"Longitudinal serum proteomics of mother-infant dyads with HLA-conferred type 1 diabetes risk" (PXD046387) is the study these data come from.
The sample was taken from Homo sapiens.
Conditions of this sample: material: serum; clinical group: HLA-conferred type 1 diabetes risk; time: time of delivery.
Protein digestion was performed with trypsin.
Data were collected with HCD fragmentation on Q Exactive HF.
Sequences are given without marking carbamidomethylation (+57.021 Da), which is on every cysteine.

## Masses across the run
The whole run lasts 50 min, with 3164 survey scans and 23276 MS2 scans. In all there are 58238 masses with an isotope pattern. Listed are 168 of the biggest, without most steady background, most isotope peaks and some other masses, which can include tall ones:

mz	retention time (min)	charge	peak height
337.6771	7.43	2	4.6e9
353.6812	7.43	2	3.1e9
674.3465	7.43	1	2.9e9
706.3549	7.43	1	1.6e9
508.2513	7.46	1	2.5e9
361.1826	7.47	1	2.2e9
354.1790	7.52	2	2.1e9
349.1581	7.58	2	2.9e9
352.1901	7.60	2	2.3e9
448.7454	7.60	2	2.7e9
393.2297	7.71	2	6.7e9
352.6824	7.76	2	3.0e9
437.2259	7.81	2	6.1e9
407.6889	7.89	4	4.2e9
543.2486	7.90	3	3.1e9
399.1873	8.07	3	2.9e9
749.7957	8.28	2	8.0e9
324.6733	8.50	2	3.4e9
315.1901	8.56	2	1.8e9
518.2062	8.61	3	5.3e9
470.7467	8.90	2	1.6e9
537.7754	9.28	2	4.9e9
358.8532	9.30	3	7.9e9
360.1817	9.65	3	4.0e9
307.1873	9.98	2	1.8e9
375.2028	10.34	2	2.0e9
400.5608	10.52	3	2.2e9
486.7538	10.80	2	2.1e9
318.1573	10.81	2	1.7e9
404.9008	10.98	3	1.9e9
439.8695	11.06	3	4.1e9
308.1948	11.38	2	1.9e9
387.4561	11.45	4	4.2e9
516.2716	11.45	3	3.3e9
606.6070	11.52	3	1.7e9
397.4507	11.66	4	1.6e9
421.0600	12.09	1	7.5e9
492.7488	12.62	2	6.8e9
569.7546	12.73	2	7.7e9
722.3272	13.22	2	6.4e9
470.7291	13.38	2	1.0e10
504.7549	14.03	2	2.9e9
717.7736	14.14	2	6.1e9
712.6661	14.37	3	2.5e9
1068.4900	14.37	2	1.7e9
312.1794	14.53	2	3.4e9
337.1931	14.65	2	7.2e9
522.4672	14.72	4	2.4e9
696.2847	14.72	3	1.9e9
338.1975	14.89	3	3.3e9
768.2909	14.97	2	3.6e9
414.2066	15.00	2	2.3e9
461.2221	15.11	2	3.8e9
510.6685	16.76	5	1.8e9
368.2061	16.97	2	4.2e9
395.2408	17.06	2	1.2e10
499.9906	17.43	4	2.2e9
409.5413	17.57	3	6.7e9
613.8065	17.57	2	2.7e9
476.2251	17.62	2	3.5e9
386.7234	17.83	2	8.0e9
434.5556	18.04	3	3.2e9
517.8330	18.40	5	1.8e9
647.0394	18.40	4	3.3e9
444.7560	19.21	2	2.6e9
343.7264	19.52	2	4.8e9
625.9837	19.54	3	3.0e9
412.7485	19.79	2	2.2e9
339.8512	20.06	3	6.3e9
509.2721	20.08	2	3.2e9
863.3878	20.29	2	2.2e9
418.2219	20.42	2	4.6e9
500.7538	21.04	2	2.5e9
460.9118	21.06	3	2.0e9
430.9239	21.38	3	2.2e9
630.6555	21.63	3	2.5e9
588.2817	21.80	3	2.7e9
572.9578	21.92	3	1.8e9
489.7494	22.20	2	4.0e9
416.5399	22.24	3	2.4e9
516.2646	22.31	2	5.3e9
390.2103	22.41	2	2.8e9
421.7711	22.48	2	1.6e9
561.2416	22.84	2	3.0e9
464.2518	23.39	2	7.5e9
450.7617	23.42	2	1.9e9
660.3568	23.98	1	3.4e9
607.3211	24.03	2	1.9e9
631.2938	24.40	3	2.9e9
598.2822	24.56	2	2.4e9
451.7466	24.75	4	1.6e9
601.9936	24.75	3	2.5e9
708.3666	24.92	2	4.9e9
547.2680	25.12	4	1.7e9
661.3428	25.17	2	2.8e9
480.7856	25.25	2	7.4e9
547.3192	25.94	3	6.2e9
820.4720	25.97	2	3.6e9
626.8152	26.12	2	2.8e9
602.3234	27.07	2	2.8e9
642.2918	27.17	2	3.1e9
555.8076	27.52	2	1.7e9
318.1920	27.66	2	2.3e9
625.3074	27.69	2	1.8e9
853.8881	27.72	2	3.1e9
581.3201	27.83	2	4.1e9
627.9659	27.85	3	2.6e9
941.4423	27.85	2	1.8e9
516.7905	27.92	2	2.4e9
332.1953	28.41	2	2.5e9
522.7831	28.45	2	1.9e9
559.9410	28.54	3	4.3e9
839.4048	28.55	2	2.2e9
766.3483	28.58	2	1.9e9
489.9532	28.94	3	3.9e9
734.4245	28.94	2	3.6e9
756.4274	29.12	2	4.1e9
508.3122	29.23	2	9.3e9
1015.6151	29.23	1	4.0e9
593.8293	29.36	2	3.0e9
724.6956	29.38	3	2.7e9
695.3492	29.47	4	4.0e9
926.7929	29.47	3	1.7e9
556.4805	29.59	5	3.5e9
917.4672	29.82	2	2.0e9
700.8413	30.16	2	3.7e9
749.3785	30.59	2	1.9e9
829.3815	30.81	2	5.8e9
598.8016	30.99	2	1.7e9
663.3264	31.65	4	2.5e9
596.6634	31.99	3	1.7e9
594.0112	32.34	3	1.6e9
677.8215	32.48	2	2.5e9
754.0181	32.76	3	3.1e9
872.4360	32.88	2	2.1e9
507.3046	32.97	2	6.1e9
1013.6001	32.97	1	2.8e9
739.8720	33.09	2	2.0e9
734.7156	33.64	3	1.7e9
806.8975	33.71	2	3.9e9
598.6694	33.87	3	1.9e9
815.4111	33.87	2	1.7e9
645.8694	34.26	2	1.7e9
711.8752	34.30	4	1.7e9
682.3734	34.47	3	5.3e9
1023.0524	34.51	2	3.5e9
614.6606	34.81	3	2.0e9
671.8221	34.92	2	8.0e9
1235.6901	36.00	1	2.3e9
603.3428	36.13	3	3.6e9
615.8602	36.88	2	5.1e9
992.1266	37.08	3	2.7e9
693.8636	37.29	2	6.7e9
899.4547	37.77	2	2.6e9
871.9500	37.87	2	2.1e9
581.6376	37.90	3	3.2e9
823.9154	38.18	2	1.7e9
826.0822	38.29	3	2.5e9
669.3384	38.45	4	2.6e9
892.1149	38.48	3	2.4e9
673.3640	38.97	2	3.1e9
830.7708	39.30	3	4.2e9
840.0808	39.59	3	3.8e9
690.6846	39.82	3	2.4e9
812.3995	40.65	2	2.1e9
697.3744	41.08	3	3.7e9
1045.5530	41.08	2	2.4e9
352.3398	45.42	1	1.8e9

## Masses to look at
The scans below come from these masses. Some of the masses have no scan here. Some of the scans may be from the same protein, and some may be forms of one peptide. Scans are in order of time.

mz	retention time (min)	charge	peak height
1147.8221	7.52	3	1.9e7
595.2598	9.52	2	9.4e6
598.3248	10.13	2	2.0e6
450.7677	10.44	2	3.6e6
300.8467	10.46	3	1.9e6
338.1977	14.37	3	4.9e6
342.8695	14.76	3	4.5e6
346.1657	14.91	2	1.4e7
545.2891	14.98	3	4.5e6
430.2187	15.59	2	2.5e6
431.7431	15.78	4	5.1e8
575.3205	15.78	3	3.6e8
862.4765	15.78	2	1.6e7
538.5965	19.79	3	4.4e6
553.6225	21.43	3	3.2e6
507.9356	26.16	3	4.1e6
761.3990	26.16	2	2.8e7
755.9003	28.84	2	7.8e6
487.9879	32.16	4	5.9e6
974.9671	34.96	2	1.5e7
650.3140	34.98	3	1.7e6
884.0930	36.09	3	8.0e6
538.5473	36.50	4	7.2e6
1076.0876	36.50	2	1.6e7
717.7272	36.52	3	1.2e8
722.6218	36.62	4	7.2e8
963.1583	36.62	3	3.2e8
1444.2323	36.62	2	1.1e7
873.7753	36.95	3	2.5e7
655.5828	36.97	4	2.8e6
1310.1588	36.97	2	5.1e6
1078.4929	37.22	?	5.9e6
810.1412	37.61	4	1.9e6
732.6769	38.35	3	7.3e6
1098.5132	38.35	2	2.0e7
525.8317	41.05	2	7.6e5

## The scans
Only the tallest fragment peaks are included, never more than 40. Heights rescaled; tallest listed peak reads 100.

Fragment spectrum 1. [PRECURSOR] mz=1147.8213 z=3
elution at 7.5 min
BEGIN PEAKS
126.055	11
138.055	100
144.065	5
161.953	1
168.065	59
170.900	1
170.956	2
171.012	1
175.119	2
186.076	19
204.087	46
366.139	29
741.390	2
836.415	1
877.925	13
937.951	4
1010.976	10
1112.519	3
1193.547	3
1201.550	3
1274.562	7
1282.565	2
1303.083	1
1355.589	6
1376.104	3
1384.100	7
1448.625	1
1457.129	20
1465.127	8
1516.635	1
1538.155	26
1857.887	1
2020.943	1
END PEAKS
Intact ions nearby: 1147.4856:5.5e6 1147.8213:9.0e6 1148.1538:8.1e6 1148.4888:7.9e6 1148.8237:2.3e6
Marked peaks: no ion series assigned
Candidate sequences: none found

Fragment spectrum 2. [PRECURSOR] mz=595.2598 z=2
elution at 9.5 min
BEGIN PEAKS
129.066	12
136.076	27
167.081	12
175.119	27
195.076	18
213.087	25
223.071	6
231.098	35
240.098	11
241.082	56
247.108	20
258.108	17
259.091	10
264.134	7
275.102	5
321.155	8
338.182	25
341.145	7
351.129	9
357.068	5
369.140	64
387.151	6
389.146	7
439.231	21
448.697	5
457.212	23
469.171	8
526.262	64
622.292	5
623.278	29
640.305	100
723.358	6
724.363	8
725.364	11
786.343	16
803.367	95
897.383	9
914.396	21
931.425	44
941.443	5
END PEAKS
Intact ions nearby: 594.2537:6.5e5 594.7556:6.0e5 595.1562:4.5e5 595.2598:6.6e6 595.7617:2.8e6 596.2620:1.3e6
Marked peaks: [(175.119, "y1"), (338.182, "y2"), (439.231, "y3"), (526.262, "y4"), (640.305, "y5"), (803.367, "y6"), (931.425, "y7"), (259.091, "b2"), (387.151, "b3"), (321.155, "y2-NH3"), (622.292, "y5-H2O"), (623.278, "y5-NH3"), (786.343, "y6-NH3"), (914.396, "y7-NH3"), (457.212, "y7-H2O^2+"), (241.082, "b2-H2O"), (369.140, "b3-H2O"), (231.098, "a2"), (240.098, "int EQ-H2O"), (258.108, "int EQ"), (136.076, "imm. Y")]
Candidate sequences:
* EEQYNSTYR (prob. 99%)

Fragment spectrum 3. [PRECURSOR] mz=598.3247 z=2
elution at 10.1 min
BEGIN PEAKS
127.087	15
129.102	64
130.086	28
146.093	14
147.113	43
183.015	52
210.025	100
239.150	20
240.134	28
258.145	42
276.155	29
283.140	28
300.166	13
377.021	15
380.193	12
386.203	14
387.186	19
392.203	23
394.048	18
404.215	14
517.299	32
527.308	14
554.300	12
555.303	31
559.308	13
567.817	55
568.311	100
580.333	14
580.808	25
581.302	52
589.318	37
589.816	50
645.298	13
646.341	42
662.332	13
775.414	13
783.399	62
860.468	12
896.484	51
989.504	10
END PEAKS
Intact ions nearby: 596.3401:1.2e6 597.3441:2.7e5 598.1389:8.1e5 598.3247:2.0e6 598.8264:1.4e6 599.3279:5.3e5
Marked peaks: [(147.113, "y1"), (276.155, "y2"), (404.215, "y3"), (517.299, "y4"), (646.341, "y5"), (783.399, "y6"), (392.203, "y6^2+"), (896.484, "y7"), (300.166, "b2"), (129.102, "y1-H2O"), (130.086, "y1-NH3"), (258.145, "y2-H2O"), (386.203, "y3-H2O"), (387.186, "y3-NH3"), (283.140, "b2-NH3"), (662.332, "b5-NH3"), (775.414, "b6-NH3"), (589.318, "prec-H2O^2+"), (589.816, "prec-NH3^2+"), (380.193, "int LHE")]
Candidate sequences:
* QK(+43.01)LHELQEK (prob. 55%)
* (+43.01)-QKLHELQEK (prob. 35%)
Same sequence; the site is what is uncertain.

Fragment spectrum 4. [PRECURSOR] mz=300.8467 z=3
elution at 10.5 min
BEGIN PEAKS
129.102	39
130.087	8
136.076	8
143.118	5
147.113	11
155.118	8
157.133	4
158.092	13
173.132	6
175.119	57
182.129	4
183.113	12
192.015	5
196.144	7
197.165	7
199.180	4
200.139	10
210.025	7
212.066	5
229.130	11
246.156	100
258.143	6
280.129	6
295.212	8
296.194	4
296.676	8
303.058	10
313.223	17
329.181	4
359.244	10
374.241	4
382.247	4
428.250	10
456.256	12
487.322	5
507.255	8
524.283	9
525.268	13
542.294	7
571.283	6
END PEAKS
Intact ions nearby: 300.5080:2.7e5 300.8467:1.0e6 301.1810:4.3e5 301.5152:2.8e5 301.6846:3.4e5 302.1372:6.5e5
Marked peaks: [(175.119, "y1"), (246.156, "y2"), (359.244, "y3"), (200.139, "b2"), (313.223, "b3"), (428.250, "b4"), (542.294, "b5"), (158.092, "y1-NH3"), (229.130, "y2-NH3"), (456.256, "y4-NH3"), (571.283, "y5-NH3"), (182.129, "b2-H2O"), (183.113, "b2-NH3"), (295.212, "b3-H2O"), (296.194, "b3-NH3"), (524.283, "b5-H2O"), (525.268, "b5-NH3")]
Candidate sequences:
* KALDNLAR (prob. 99%)

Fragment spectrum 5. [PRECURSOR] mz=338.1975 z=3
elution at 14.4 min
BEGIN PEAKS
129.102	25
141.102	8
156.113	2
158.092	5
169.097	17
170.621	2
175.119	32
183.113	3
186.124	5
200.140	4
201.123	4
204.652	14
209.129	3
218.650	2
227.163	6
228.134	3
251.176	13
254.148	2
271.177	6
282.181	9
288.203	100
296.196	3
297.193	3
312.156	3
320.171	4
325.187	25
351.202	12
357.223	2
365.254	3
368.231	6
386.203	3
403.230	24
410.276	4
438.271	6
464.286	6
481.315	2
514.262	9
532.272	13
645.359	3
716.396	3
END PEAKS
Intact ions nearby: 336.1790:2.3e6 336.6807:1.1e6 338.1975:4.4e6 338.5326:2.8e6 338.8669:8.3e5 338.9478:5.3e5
Marked peaks: [(175.119, "y1"), (288.203, "y2"), (403.230, "y3"), (532.272, "y4"), (645.359, "y5"), (716.396, "y6"), (200.140, "b2"), (297.193, "b3"), (368.231, "b4"), (481.315, "b5"), (158.092, "y1-NH3"), (271.177, "y2-NH3"), (386.203, "y3-NH3"), (514.262, "y4-H2O"), (183.113, "b2-NH3"), (351.202, "b4-NH3"), (464.286, "b5-NH3"), (141.102, "int PA-CO"), (169.097, "int PA"), (282.181, "int PAL"), (410.276, "int KPAL")]
Candidate sequences:
* AKPALEDLR (prob. 98%)

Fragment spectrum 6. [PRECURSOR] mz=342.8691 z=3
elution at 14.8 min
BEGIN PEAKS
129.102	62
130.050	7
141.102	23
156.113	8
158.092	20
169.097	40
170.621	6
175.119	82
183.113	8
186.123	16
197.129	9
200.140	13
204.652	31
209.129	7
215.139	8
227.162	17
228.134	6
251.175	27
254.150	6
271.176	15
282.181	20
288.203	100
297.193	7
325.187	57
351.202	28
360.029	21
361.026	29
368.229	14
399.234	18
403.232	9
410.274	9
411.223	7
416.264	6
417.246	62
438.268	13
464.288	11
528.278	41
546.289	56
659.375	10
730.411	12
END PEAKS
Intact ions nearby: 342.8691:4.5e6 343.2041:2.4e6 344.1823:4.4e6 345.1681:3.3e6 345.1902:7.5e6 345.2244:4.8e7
Marked peaks: no ion series assigned
Candidate sequences: unassigned

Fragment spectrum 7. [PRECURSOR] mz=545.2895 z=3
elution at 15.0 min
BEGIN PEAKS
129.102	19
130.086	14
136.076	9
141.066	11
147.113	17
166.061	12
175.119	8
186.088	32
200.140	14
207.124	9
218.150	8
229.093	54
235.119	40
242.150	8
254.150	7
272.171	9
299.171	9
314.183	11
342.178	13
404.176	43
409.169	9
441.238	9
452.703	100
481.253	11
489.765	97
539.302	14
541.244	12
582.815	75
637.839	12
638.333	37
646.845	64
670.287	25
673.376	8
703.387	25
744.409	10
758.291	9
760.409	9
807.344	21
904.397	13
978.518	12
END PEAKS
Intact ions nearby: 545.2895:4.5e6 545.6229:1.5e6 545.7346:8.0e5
Marked peaks: [(175.119, "y1"), (272.171, "y2"), (673.376, "y6"), (744.409, "y7"), (441.238, "y8^2+"), (978.518, "y9"), (489.765, "y9^2+"), (539.302, "y10^2+"), (582.815, "y11^2+"), (646.845, "y12^2+"), (703.387, "y13^2+"), (760.409, "y14^2+"), (229.093, "b2"), (342.178, "b3"), (637.839, "y12-H2O^2+"), (314.183, "a3"), (207.124, "int PH-CO"), (235.119, "int PH"), (242.150, "int LQ")]
Candidate sequences:
* (+43.01)-ANLQSVPHASASRPR (prob. 85%)

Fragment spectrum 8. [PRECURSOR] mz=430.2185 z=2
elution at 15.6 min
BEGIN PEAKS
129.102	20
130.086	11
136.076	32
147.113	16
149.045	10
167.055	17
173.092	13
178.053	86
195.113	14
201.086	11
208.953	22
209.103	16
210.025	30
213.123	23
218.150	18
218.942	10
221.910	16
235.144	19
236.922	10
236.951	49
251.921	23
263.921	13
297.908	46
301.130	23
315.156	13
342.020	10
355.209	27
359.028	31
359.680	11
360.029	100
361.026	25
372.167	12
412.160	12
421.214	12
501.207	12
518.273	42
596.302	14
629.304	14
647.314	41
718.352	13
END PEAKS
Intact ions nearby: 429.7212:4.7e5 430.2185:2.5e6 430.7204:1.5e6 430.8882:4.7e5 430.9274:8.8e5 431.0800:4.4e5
Marked peaks: [(147.113, "y1"), (218.150, "y2"), (355.209, "y3"), (518.273, "y4"), (647.314, "y5"), (718.352, "y6"), (359.680, "y6^2+"), (213.123, "b2"), (129.102, "y1-H2O"), (130.086, "y1-NH3"), (629.304, "y5-H2O"), (315.156, "y5-H2O^2+"), (195.113, "b2-H2O"), (421.214, "prec-H2O^2+"), (372.167, "int YHA"), (501.207, "int AEYH"), (136.076, "imm. Y")]
Candidate sequences:
* (+27.99)-LAEYHAK (prob. 80%)

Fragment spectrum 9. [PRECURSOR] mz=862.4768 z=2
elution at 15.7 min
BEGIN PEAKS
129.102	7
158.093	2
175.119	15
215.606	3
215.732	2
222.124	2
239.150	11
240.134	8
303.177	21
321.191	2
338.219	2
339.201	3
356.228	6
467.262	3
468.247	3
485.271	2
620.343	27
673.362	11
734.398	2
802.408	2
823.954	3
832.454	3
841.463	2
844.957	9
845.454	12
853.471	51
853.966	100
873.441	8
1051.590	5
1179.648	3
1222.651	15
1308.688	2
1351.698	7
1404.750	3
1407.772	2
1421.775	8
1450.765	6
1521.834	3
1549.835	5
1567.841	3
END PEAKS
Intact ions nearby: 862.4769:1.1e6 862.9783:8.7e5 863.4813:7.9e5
Marked peaks: [(175.119, "y1"), (303.177, "y3"), (673.362, "y6"), (802.408, "y7"), (873.441, "y8"), (620.343, "y11^2+"), (734.398, "y13^2+"), (356.228, "b3"), (485.271, "b4"), (1051.590, "b9"), (1421.775, "b12"), (1549.835, "b14"), (158.093, "y1-NH3"), (1222.651, "y11-NH3"), (1351.698, "y12-NH3"), (1450.765, "y13-NH3"), (239.150, "b2-H2O"), (240.134, "b2-NH3"), (338.219, "b3-H2O"), (339.201, "b3-NH3"), (467.262, "b4-H2O"), (468.247, "b4-NH3"), (1404.750, "b12-NH3"), (1521.834, "a14"), (853.471, "prec-H2O^2+"), (853.966, "prec-NH3^2+")]
Candidate sequences:
* QKVEPLRAELQEGAR (prob. 99%)

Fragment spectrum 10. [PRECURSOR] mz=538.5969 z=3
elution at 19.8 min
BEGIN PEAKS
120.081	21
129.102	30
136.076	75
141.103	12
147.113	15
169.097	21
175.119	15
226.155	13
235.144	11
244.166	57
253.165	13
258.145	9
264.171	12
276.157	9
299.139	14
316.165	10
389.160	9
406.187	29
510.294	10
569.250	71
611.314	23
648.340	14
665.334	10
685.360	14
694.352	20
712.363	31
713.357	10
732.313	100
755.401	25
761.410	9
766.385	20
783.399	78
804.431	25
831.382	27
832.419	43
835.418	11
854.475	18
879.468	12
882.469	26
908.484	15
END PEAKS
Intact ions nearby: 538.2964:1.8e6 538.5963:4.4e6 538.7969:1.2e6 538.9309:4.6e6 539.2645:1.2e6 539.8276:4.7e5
Marked peaks: [(175.119, "y1"), (406.187, "y3"), (569.250, "y4"), (732.313, "y5"), (831.382, "y6"), (611.314, "b5"), (712.363, "b6"), (783.399, "b7"), (882.469, "b8"), (389.160, "y3-NH3"), (253.165, "b2-NH3"), (694.352, "b6-H2O"), (755.401, "a7"), (854.475, "a8"), (136.076, "imm. Y")]
Candidate sequences:
* LRPEDTAVYYCAR (prob. 99%)

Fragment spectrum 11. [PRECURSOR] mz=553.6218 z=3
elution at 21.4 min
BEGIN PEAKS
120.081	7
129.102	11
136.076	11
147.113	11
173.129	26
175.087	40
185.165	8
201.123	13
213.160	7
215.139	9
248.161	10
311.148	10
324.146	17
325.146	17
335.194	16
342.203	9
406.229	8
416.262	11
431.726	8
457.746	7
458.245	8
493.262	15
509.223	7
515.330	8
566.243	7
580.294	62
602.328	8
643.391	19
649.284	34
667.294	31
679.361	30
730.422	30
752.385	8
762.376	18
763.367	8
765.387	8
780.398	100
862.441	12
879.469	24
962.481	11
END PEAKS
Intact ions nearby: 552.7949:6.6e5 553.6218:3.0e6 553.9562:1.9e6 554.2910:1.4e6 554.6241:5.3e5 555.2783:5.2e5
Marked peaks: [(147.113, "y1"), (248.161, "y2"), (335.194, "y3"), (406.229, "y4"), (493.262, "y5"), (580.294, "y6"), (679.361, "y7"), (879.469, "y9"), (324.146, "b2"), (509.223, "b4"), (566.243, "b5"), (667.294, "b6"), (129.102, "y1-H2O"), (431.726, "y9-NH3^2+"), (752.385, "y15-H2O^2+"), (649.284, "b6-H2O"), (325.146, "b6-H2O^2+"), (762.376, "b7-H2O"), (962.481, "b9-H2O"), (173.129, "int VT-CO"), (185.165, "int LV-CO"), (201.123, "int VT"), (213.160, "int LV"), (215.139, "int TL")]
Candidate sequences:
* HWGQGTLVTVSSASTK (prob. 99%)

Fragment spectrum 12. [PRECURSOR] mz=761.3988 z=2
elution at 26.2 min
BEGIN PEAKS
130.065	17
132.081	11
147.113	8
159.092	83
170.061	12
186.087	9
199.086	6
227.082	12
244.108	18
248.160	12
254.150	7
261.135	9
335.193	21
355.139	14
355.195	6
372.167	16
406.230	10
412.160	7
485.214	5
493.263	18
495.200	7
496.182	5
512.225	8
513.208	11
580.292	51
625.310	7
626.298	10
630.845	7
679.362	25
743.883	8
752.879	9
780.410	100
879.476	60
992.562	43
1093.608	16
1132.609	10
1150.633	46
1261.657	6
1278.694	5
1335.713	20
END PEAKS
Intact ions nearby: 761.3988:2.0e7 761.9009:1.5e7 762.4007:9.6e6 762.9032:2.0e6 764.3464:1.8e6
Relative to scan 11, this peptide measures about 137.06 Da lighter. Recurring here: that scan's y1, y2, y3, y4, y5, y6, y7 and y9. Moved by the same mass: scan 11's b4 to 372.167 (b3 here).
Marked peaks: [(147.113, "y1"), (248.160, "y2"), (335.193, "y3"), (406.230, "y4"), (493.263, "y5"), (580.292, "y6"), (679.362, "y7"), (780.410, "y8"), (879.476, "y9"), (992.562, "y10"), (1093.608, "y11"), (1150.633, "y12"), (1278.694, "y13"), (1335.713, "y14"), (244.108, "b2"), (372.167, "b3"), (1261.657, "y13-NH3"), (630.845, "y13-H2O^2+"), (355.139, "b3-NH3"), (412.160, "b4-NH3"), (512.225, "b5-H2O"), (513.208, "b5-NH3"), (625.310, "b6-H2O"), (626.298, "b6-NH3"), (752.879, "prec-NH3^2+"), (186.087, "int GQ"), (159.092, "imm. W")]
Candidate sequences:
* WGQGTLVTVSSASTK (prob. 99%)

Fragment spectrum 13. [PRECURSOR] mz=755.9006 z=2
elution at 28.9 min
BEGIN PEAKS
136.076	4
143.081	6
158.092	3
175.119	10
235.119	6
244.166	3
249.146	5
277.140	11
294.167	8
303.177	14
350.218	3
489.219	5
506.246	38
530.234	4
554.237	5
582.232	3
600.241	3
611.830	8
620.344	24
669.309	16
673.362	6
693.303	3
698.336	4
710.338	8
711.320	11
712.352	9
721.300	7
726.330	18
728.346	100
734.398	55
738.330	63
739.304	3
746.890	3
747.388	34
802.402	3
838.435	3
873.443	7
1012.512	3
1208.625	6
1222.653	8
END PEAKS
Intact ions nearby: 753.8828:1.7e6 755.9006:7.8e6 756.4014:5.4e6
Against scan 9, the neutral mass is about 213.15 Da lighter. Recurring here: that scan's y1, y3, y6, y7, y8 and y11^2+. Moved by the same mass: scan 9's b3 to 143.081 (b1 here), b9 to 838.435 (b7 here), b12 to 1208.625 (b10 here).
Marked peaks: [(175.119, "y1"), (303.177, "y3"), (673.362, "y6"), (802.402, "y7"), (873.443, "y8"), (620.344, "y11^2+"), (143.081, "b1"), (838.435, "b7"), (1208.625, "b10"), (158.092, "y1-NH3"), (1012.512, "y9-NH3"), (1222.653, "y11-NH3"), (611.830, "y11-NH3^2+"), (746.890, "prec-H2O^2+"), (747.388, "prec-NH3^2+")]
Candidate sequences:
* (+43.01)-VEPLRAELQEGAR (prob. 90%)

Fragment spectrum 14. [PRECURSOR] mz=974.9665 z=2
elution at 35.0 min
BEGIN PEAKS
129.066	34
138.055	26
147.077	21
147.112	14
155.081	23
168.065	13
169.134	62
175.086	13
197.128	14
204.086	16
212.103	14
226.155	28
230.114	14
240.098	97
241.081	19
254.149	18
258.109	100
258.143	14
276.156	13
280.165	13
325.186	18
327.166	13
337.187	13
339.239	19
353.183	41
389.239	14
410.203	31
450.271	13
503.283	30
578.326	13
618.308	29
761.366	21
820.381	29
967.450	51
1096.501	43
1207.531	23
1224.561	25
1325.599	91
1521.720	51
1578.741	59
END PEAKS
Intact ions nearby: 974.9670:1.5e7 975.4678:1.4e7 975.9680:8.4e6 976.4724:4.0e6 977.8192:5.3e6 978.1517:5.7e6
Marked peaks: [(147.112, "y1"), (276.156, "y2"), (389.239, "y3"), (503.283, "y4"), (618.308, "y5"), (820.381, "y6"), (967.450, "y7"), (1096.501, "y8"), (1224.561, "y9"), (1325.599, "y10"), (1521.720, "y12"), (761.366, "y12^2+"), (1578.741, "y13"), (258.109, "b2"), (258.143, "y2-H2O"), (1207.531, "y9-NH3"), (240.098, "b2-H2O"), (241.081, "b2-NH3"), (353.183, "b3-H2O"), (410.203, "b4-H2O"), (230.114, "a2"), (155.081, "int GP"), (169.134, "int PV-CO"), (197.128, "int PV"), (254.149, "int GPV")]
Candidate sequences:
* EQLGPVTQEFW(+15.99)DNLEK (prob. 90%)

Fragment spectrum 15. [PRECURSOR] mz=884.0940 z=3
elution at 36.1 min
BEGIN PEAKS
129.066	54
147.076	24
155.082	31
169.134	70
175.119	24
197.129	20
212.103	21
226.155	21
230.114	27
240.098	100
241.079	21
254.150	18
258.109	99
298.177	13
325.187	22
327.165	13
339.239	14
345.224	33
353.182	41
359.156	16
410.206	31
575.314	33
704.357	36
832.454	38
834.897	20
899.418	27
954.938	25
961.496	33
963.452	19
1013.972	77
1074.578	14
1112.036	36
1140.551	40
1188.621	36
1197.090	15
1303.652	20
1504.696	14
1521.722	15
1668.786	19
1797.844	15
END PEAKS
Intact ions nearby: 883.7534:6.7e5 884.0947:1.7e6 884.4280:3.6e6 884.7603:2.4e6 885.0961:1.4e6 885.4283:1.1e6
Against scan 14, this peptide measures about 701.34 Da heavier. Recurring here: that scan's b2. Moved by the same mass, divided by the ion's charge: that scan's y6 to 1521.722 (y12 here), y7 to 1668.786 (y13 here), y8 to 1797.844 (y14 here), y12^2+ to 1112.036 (y18^2+ here).
Marked peaks: [(175.119, "y1"), (345.224, "y3"), (575.314, "y5"), (704.357, "y6"), (832.454, "y7"), (961.496, "y8"), (1074.578, "y9"), (1188.621, "y10"), (1303.652, "y11"), (1521.722, "y12"), (1668.786, "y13"), (834.897, "y13^2+"), (1797.844, "y14"), (899.418, "y14^2+"), (963.452, "y15^2+"), (1013.972, "y16^2+"), (1112.036, "y18^2+"), (1140.551, "y19^2+"), (1197.090, "y20^2+"), (258.109, "b2"), (1504.696, "y12-NH3"), (954.938, "y15-NH3^2+"), (240.098, "b2-H2O"), (241.079, "b2-NH3"), (353.182, "b3-H2O"), (410.206, "b4-H2O"), (230.114, "a2"), (155.082, "int GP"), (169.134, "int PV-CO"), (197.129, "int PV"), (254.150, "int GPV"), (298.177, "int PVT"), (359.156, "int TQE")]
Candidate sequences:
* EQLGPVTQEFW(+31.99)DNLEKETEGLR (prob. 90%)

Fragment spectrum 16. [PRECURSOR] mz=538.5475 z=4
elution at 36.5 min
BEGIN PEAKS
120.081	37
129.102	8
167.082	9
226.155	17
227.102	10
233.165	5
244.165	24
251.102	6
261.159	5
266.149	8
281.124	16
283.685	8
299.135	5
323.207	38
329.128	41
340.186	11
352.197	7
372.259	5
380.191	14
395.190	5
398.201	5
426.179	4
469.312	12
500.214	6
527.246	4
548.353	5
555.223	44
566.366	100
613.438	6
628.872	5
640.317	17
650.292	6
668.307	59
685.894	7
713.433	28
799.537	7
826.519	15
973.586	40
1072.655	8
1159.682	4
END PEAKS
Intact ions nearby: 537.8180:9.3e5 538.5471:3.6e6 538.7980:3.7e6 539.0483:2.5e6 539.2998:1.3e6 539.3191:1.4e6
Marked peaks: [(244.165, "y2"), (372.259, "y3"), (469.312, "y4"), (566.366, "y5"), (283.685, "y5^2+"), (713.433, "y6"), (826.519, "y7"), (973.586, "y8"), (1072.655, "y9"), (1159.682, "y10"), (628.872, "y11^2+"), (685.894, "y13^2+"), (329.128, "b3"), (426.179, "b4"), (555.223, "b5"), (668.307, "b6"), (129.102, "y1-H2O"), (226.155, "y2-H2O"), (650.292, "b6-H2O"), (227.102, "int PE"), (233.165, "int FL-CO"), (261.159, "int FL"), (266.149, "int PAP"), (299.135, "int GGPS"), (323.207, "int PPK"), (340.186, "int PEL"), (395.190, "int PAPE"), (120.081, "imm. F")]
Candidate sequences:
* CPAPELLGGPSVFLFPPKPK (prob. 99%)

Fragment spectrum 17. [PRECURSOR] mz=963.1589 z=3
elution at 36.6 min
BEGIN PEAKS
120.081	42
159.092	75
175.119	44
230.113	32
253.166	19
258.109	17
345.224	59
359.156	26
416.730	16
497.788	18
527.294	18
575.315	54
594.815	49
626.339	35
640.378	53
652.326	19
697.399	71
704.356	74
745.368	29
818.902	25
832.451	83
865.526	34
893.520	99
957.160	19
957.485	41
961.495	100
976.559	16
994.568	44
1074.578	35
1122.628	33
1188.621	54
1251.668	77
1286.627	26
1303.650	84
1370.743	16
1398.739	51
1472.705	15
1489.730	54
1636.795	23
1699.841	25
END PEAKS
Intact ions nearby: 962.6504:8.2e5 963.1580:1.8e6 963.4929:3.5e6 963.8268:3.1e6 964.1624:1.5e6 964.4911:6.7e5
Against scan 15, this peptide measures about 237.19 Da heavier. Shared peaks include that scan's y3, y5, y6, y7, y8, y9, y10 and y11.
Marked peaks: [(175.119, "y1"), (345.224, "y3"), (575.315, "y5"), (704.356, "y6"), (832.451, "y7"), (416.730, "y7^2+"), (961.495, "y8"), (1074.578, "y9"), (1188.621, "y10"), (594.815, "y10^2+"), (1303.650, "y11"), (652.326, "y11^2+"), (1489.730, "y12"), (745.368, "y12^2+"), (1636.795, "y13"), (818.902, "y13^2+"), (527.294, "b4"), (640.378, "b5"), (697.399, "b6"), (893.520, "b8"), (994.568, "b9"), (497.788, "b9^2+"), (1122.628, "b10"), (1251.668, "b11"), (626.339, "b11^2+"), (1398.739, "b12"), (1699.841, "b14"), (1286.627, "y11-NH3"), (1472.705, "y12-NH3"), (253.166, "b2-NH3"), (976.559, "b9-H2O"), (865.526, "a8"), (1370.743, "a12"), (957.160, "prec-H2O^3+"), (957.485, "prec-NH3^3+"), (230.113, "int TQ"), (258.109, "int EQ"), (359.156, "int TQE"), (120.081, "imm. F"), (159.092, "imm. W")]
Candidate sequences:
* LREQLGPVTQEFWDNLEKETEGLR (prob. 99%)

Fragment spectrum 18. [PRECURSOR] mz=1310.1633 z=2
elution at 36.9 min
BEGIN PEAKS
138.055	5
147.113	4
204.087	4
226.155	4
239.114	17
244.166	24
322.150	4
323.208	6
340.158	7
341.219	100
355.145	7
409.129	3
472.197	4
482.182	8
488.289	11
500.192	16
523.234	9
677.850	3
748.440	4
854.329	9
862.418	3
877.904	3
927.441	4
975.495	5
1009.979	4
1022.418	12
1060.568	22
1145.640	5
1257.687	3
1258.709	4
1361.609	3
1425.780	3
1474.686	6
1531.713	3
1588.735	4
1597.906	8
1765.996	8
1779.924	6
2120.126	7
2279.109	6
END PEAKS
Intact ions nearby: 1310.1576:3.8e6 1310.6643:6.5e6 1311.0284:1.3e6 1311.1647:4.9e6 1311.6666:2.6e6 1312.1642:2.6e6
Marked peaks: [(147.113, "y1"), (244.166, "y2"), (341.219, "y3"), (488.289, "y4"), (748.440, "y6"), (1145.640, "y11"), (1258.709, "y12"), (1597.906, "y15"), (1765.996, "y17"), (2120.126, "y20"), (1060.568, "y20^2+"), (239.114, "b2"), (340.158, "b3"), (500.192, "b4"), (854.329, "b7"), (1022.418, "b9"), (1361.609, "b12"), (1474.686, "b13"), (1531.713, "b14"), (1588.735, "b15"), (1009.979, "b19^2+"), (2279.109, "b21"), (226.155, "y2-H2O"), (323.208, "y3-H2O"), (322.150, "b3-H2O"), (482.182, "b4-H2O"), (877.904, "b17-H2O^2+"), (927.441, "b18-H2O^2+"), (472.197, "a4"), (355.145, "int CPP"), (523.234, "int PPCPA")]
Candidate sequences:
* THTCPPCPAPELLGGPSVFLFPPK (prob. 99%)

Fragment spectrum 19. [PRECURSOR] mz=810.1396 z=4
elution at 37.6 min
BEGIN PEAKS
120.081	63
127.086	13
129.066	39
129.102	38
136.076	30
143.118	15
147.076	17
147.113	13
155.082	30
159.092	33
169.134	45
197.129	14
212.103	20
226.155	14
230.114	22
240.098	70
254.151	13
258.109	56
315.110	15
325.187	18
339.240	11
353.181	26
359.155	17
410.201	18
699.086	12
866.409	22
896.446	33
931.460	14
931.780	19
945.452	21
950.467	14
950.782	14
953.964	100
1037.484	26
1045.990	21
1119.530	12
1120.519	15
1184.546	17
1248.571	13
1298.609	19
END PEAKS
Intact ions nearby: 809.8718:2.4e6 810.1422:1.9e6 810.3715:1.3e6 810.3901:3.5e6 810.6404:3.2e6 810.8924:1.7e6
Marked peaks: [(147.113, "y1"), (896.446, "y15^2+"), (953.964, "y16^2+"), (258.109, "b2"), (129.102, "y1-H2O"), (931.460, "y8-NH3"), (945.452, "y16-NH3^2+"), (1045.990, "y17-H2O^2+"), (1119.530, "y18-H2O^2+"), (1184.546, "y19-NH3^2+"), (1248.571, "y20-NH3^2+"), (1298.609, "y21-H2O^2+"), (240.098, "b2-H2O"), (353.181, "b3-H2O"), (410.201, "b4-H2O"), (230.114, "a2"), (127.086, "int GP-CO"), (155.082, "int GP"), (169.134, "int PV-CO"), (197.129, "int PV"), (254.151, "int GPV"), (359.155, "int TQE"), (120.081, "imm. F"), (159.092, "imm. W")]
Candidate sequences:
* EQLGPVTQEFW(+15.99)DNLEKETEGLRQEMSK (prob. 25%)
* EQLGP(+15.99)VTQEFWDNLEKETEGLRQEMSK (prob. 10%)
Same sequence; the site is what is uncertain.

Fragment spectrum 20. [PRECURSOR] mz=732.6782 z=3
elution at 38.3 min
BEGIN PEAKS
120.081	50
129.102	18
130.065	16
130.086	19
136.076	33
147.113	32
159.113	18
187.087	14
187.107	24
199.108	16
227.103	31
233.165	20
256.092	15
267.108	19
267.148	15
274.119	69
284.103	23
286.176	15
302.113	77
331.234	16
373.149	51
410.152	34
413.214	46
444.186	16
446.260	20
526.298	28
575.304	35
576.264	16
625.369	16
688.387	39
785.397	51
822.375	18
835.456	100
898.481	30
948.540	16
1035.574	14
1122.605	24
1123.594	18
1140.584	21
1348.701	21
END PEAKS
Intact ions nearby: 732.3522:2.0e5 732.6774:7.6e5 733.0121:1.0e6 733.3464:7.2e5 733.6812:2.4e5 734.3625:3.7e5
Marked peaks: [(147.113, "y1"), (331.234, "y3"), (446.260, "y4"), (575.304, "y5"), (688.387, "y6"), (835.456, "y7"), (948.540, "y8"), (1035.574, "y9"), (1122.605, "y10"), (1348.701, "y12"), (302.113, "b2"), (373.149, "b3"), (444.186, "b4"), (129.102, "y1-H2O"), (130.086, "y1-NH3"), (284.103, "b2-H2O"), (274.119, "a2"), (199.108, "int PE-CO"), (227.103, "int PE"), (120.081, "imm. F")]
Candidate sequences:
* DWAAGTMDPESSIFIEDAIK (prob. 99%)

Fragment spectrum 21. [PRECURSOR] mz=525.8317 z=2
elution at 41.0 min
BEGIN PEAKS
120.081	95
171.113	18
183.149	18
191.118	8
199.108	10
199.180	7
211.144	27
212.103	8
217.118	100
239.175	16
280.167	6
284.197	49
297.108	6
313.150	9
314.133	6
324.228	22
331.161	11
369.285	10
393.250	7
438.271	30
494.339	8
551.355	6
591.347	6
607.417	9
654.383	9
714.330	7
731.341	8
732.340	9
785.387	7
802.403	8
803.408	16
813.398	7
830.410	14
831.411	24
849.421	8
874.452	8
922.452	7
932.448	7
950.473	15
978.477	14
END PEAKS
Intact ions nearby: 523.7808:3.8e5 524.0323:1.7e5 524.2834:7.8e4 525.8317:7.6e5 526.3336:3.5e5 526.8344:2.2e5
Marked peaks: [(217.118, "y2"), (331.161, "y3"), (654.383, "y6"), (171.113, "b2"), (284.197, "b3"), (607.417, "b6"), (199.108, "y2-H2O"), (313.150, "y3-H2O"), (314.133, "y3-NH3"), (324.228, "int LLP"), (438.271, "int PLLN")]
Candidate sequences:
* IGLLPLLNPT (prob. 99%)

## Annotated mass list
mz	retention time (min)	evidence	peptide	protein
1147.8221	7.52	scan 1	unassigned	-
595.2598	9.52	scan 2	EEQYNSTYR	Immunoglobulin gamma-1 heavy chain (P0DOX5) (or a close relative)
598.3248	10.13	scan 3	QK(+43.01)LHELQEK (site uncertain)	APOA1
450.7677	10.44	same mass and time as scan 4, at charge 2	KALDNLAR	APOL1
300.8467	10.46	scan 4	KALDNLAR	APOL1
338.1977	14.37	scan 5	AKPALEDLR	APOA1
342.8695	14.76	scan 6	unassigned	-
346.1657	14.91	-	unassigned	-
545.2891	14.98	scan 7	(+43.01)-ANLQSVPHASASRPR	APOL1
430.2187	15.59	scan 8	(+27.99)-LAEYHAK (uncertain)	APOA1, if the peptide is right
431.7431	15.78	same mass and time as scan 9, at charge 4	QKVEPLRAELQEGAR	APOA1
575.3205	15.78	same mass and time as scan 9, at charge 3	QKVEPLRAELQEGAR	APOA1
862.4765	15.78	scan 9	QKVEPLRAELQEGAR	APOA1
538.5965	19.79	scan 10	LRPEDTAVYYCAR	Immunoglobulin gamma-1 heavy chain (P0DOX5)
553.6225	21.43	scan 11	HWGQGTLVTVSSASTK	Immunoglobulin gamma-1 heavy chain (P0DOX5)
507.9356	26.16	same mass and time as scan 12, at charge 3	WGQGTLVTVSSASTK	Immunoglobulin gamma-1 heavy chain (P0DOX5)
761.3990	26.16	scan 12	WGQGTLVTVSSASTK	Immunoglobulin gamma-1 heavy chain (P0DOX5)
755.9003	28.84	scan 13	(+43.01)-VEPLRAELQEGAR	APOA1
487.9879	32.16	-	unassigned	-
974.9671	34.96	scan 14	EQLGPVTQEFW(+15.99)DNLEK	APOA1
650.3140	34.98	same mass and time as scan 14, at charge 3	EQLGPVTQEFW(+15.99)DNLEK	APOA1
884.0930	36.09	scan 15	EQLGPVTQEFW(+31.99)DNLEKETEGLR	APOA1
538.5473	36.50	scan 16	CPAPELLGGPSVFLFPPKPK	Immunoglobulin gamma-1 heavy chain (P0DOX5) (or a close relative)
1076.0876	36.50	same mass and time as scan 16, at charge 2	CPAPELLGGPSVFLFPPKPK	Immunoglobulin gamma-1 heavy chain (P0DOX5) (or a close relative)
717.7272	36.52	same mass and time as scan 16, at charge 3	CPAPELLGGPSVFLFPPKPK	Immunoglobulin gamma-1 heavy chain (P0DOX5) (or a close relative)
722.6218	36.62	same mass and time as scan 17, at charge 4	LREQLGPVTQEFWDNLEKETEGLR	APOA1
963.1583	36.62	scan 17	LREQLGPVTQEFWDNLEKETEGLR	APOA1
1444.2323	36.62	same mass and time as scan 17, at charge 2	LREQLGPVTQEFWDNLEKETEGLR	APOA1
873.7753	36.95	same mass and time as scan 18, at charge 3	THTCPPCPAPELLGGPSVFLFPPK	Immunoglobulin gamma-1 heavy chain (P0DOX5) (or a close relative)
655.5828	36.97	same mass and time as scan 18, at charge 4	THTCPPCPAPELLGGPSVFLFPPK	Immunoglobulin gamma-1 heavy chain (P0DOX5) (or a close relative)
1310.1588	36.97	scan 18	THTCPPCPAPELLGGPSVFLFPPK	Immunoglobulin gamma-1 heavy chain (P0DOX5) (or a close relative)
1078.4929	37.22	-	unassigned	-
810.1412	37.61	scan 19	EQLGPVTQEFW(+15.99)DNLEKETEGLRQEMSK (only a guess)	APOA1, if the peptide is right
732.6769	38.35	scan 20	DWAAGTMDPESSIFIEDAIK	APOL1
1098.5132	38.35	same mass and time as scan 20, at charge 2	DWAAGTMDPESSIFIEDAIK	APOL1
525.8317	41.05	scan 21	IGLLPLLNPT	PSG2

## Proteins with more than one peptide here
- Scans 2, 10, 11, 12, 16 and 18: 6 peptides of Immunoglobulin gamma-1 heavy chain (P0DOX5). These scans cover residues 86-98, 108-123, 225-250 and 295-303 of its 449 residues. 3 of the peptides could also come from a close relative.
- Scans 3, 5, 9, 13, 14, 15 and 17: 7 peptides of Apolipoprotein A-I (APOA1, P02647). These scans cover residues 84-107, 141-164 and 231-239 of its 267 residues. Scans 8 and 19 may belong here too.
- Scans 4, 7 and 20: 3 peptides of Apolipoprotein L1 (APOL1, O14791). These scans cover residues 54-73, 113-120 and 291-305 of its 398 residues.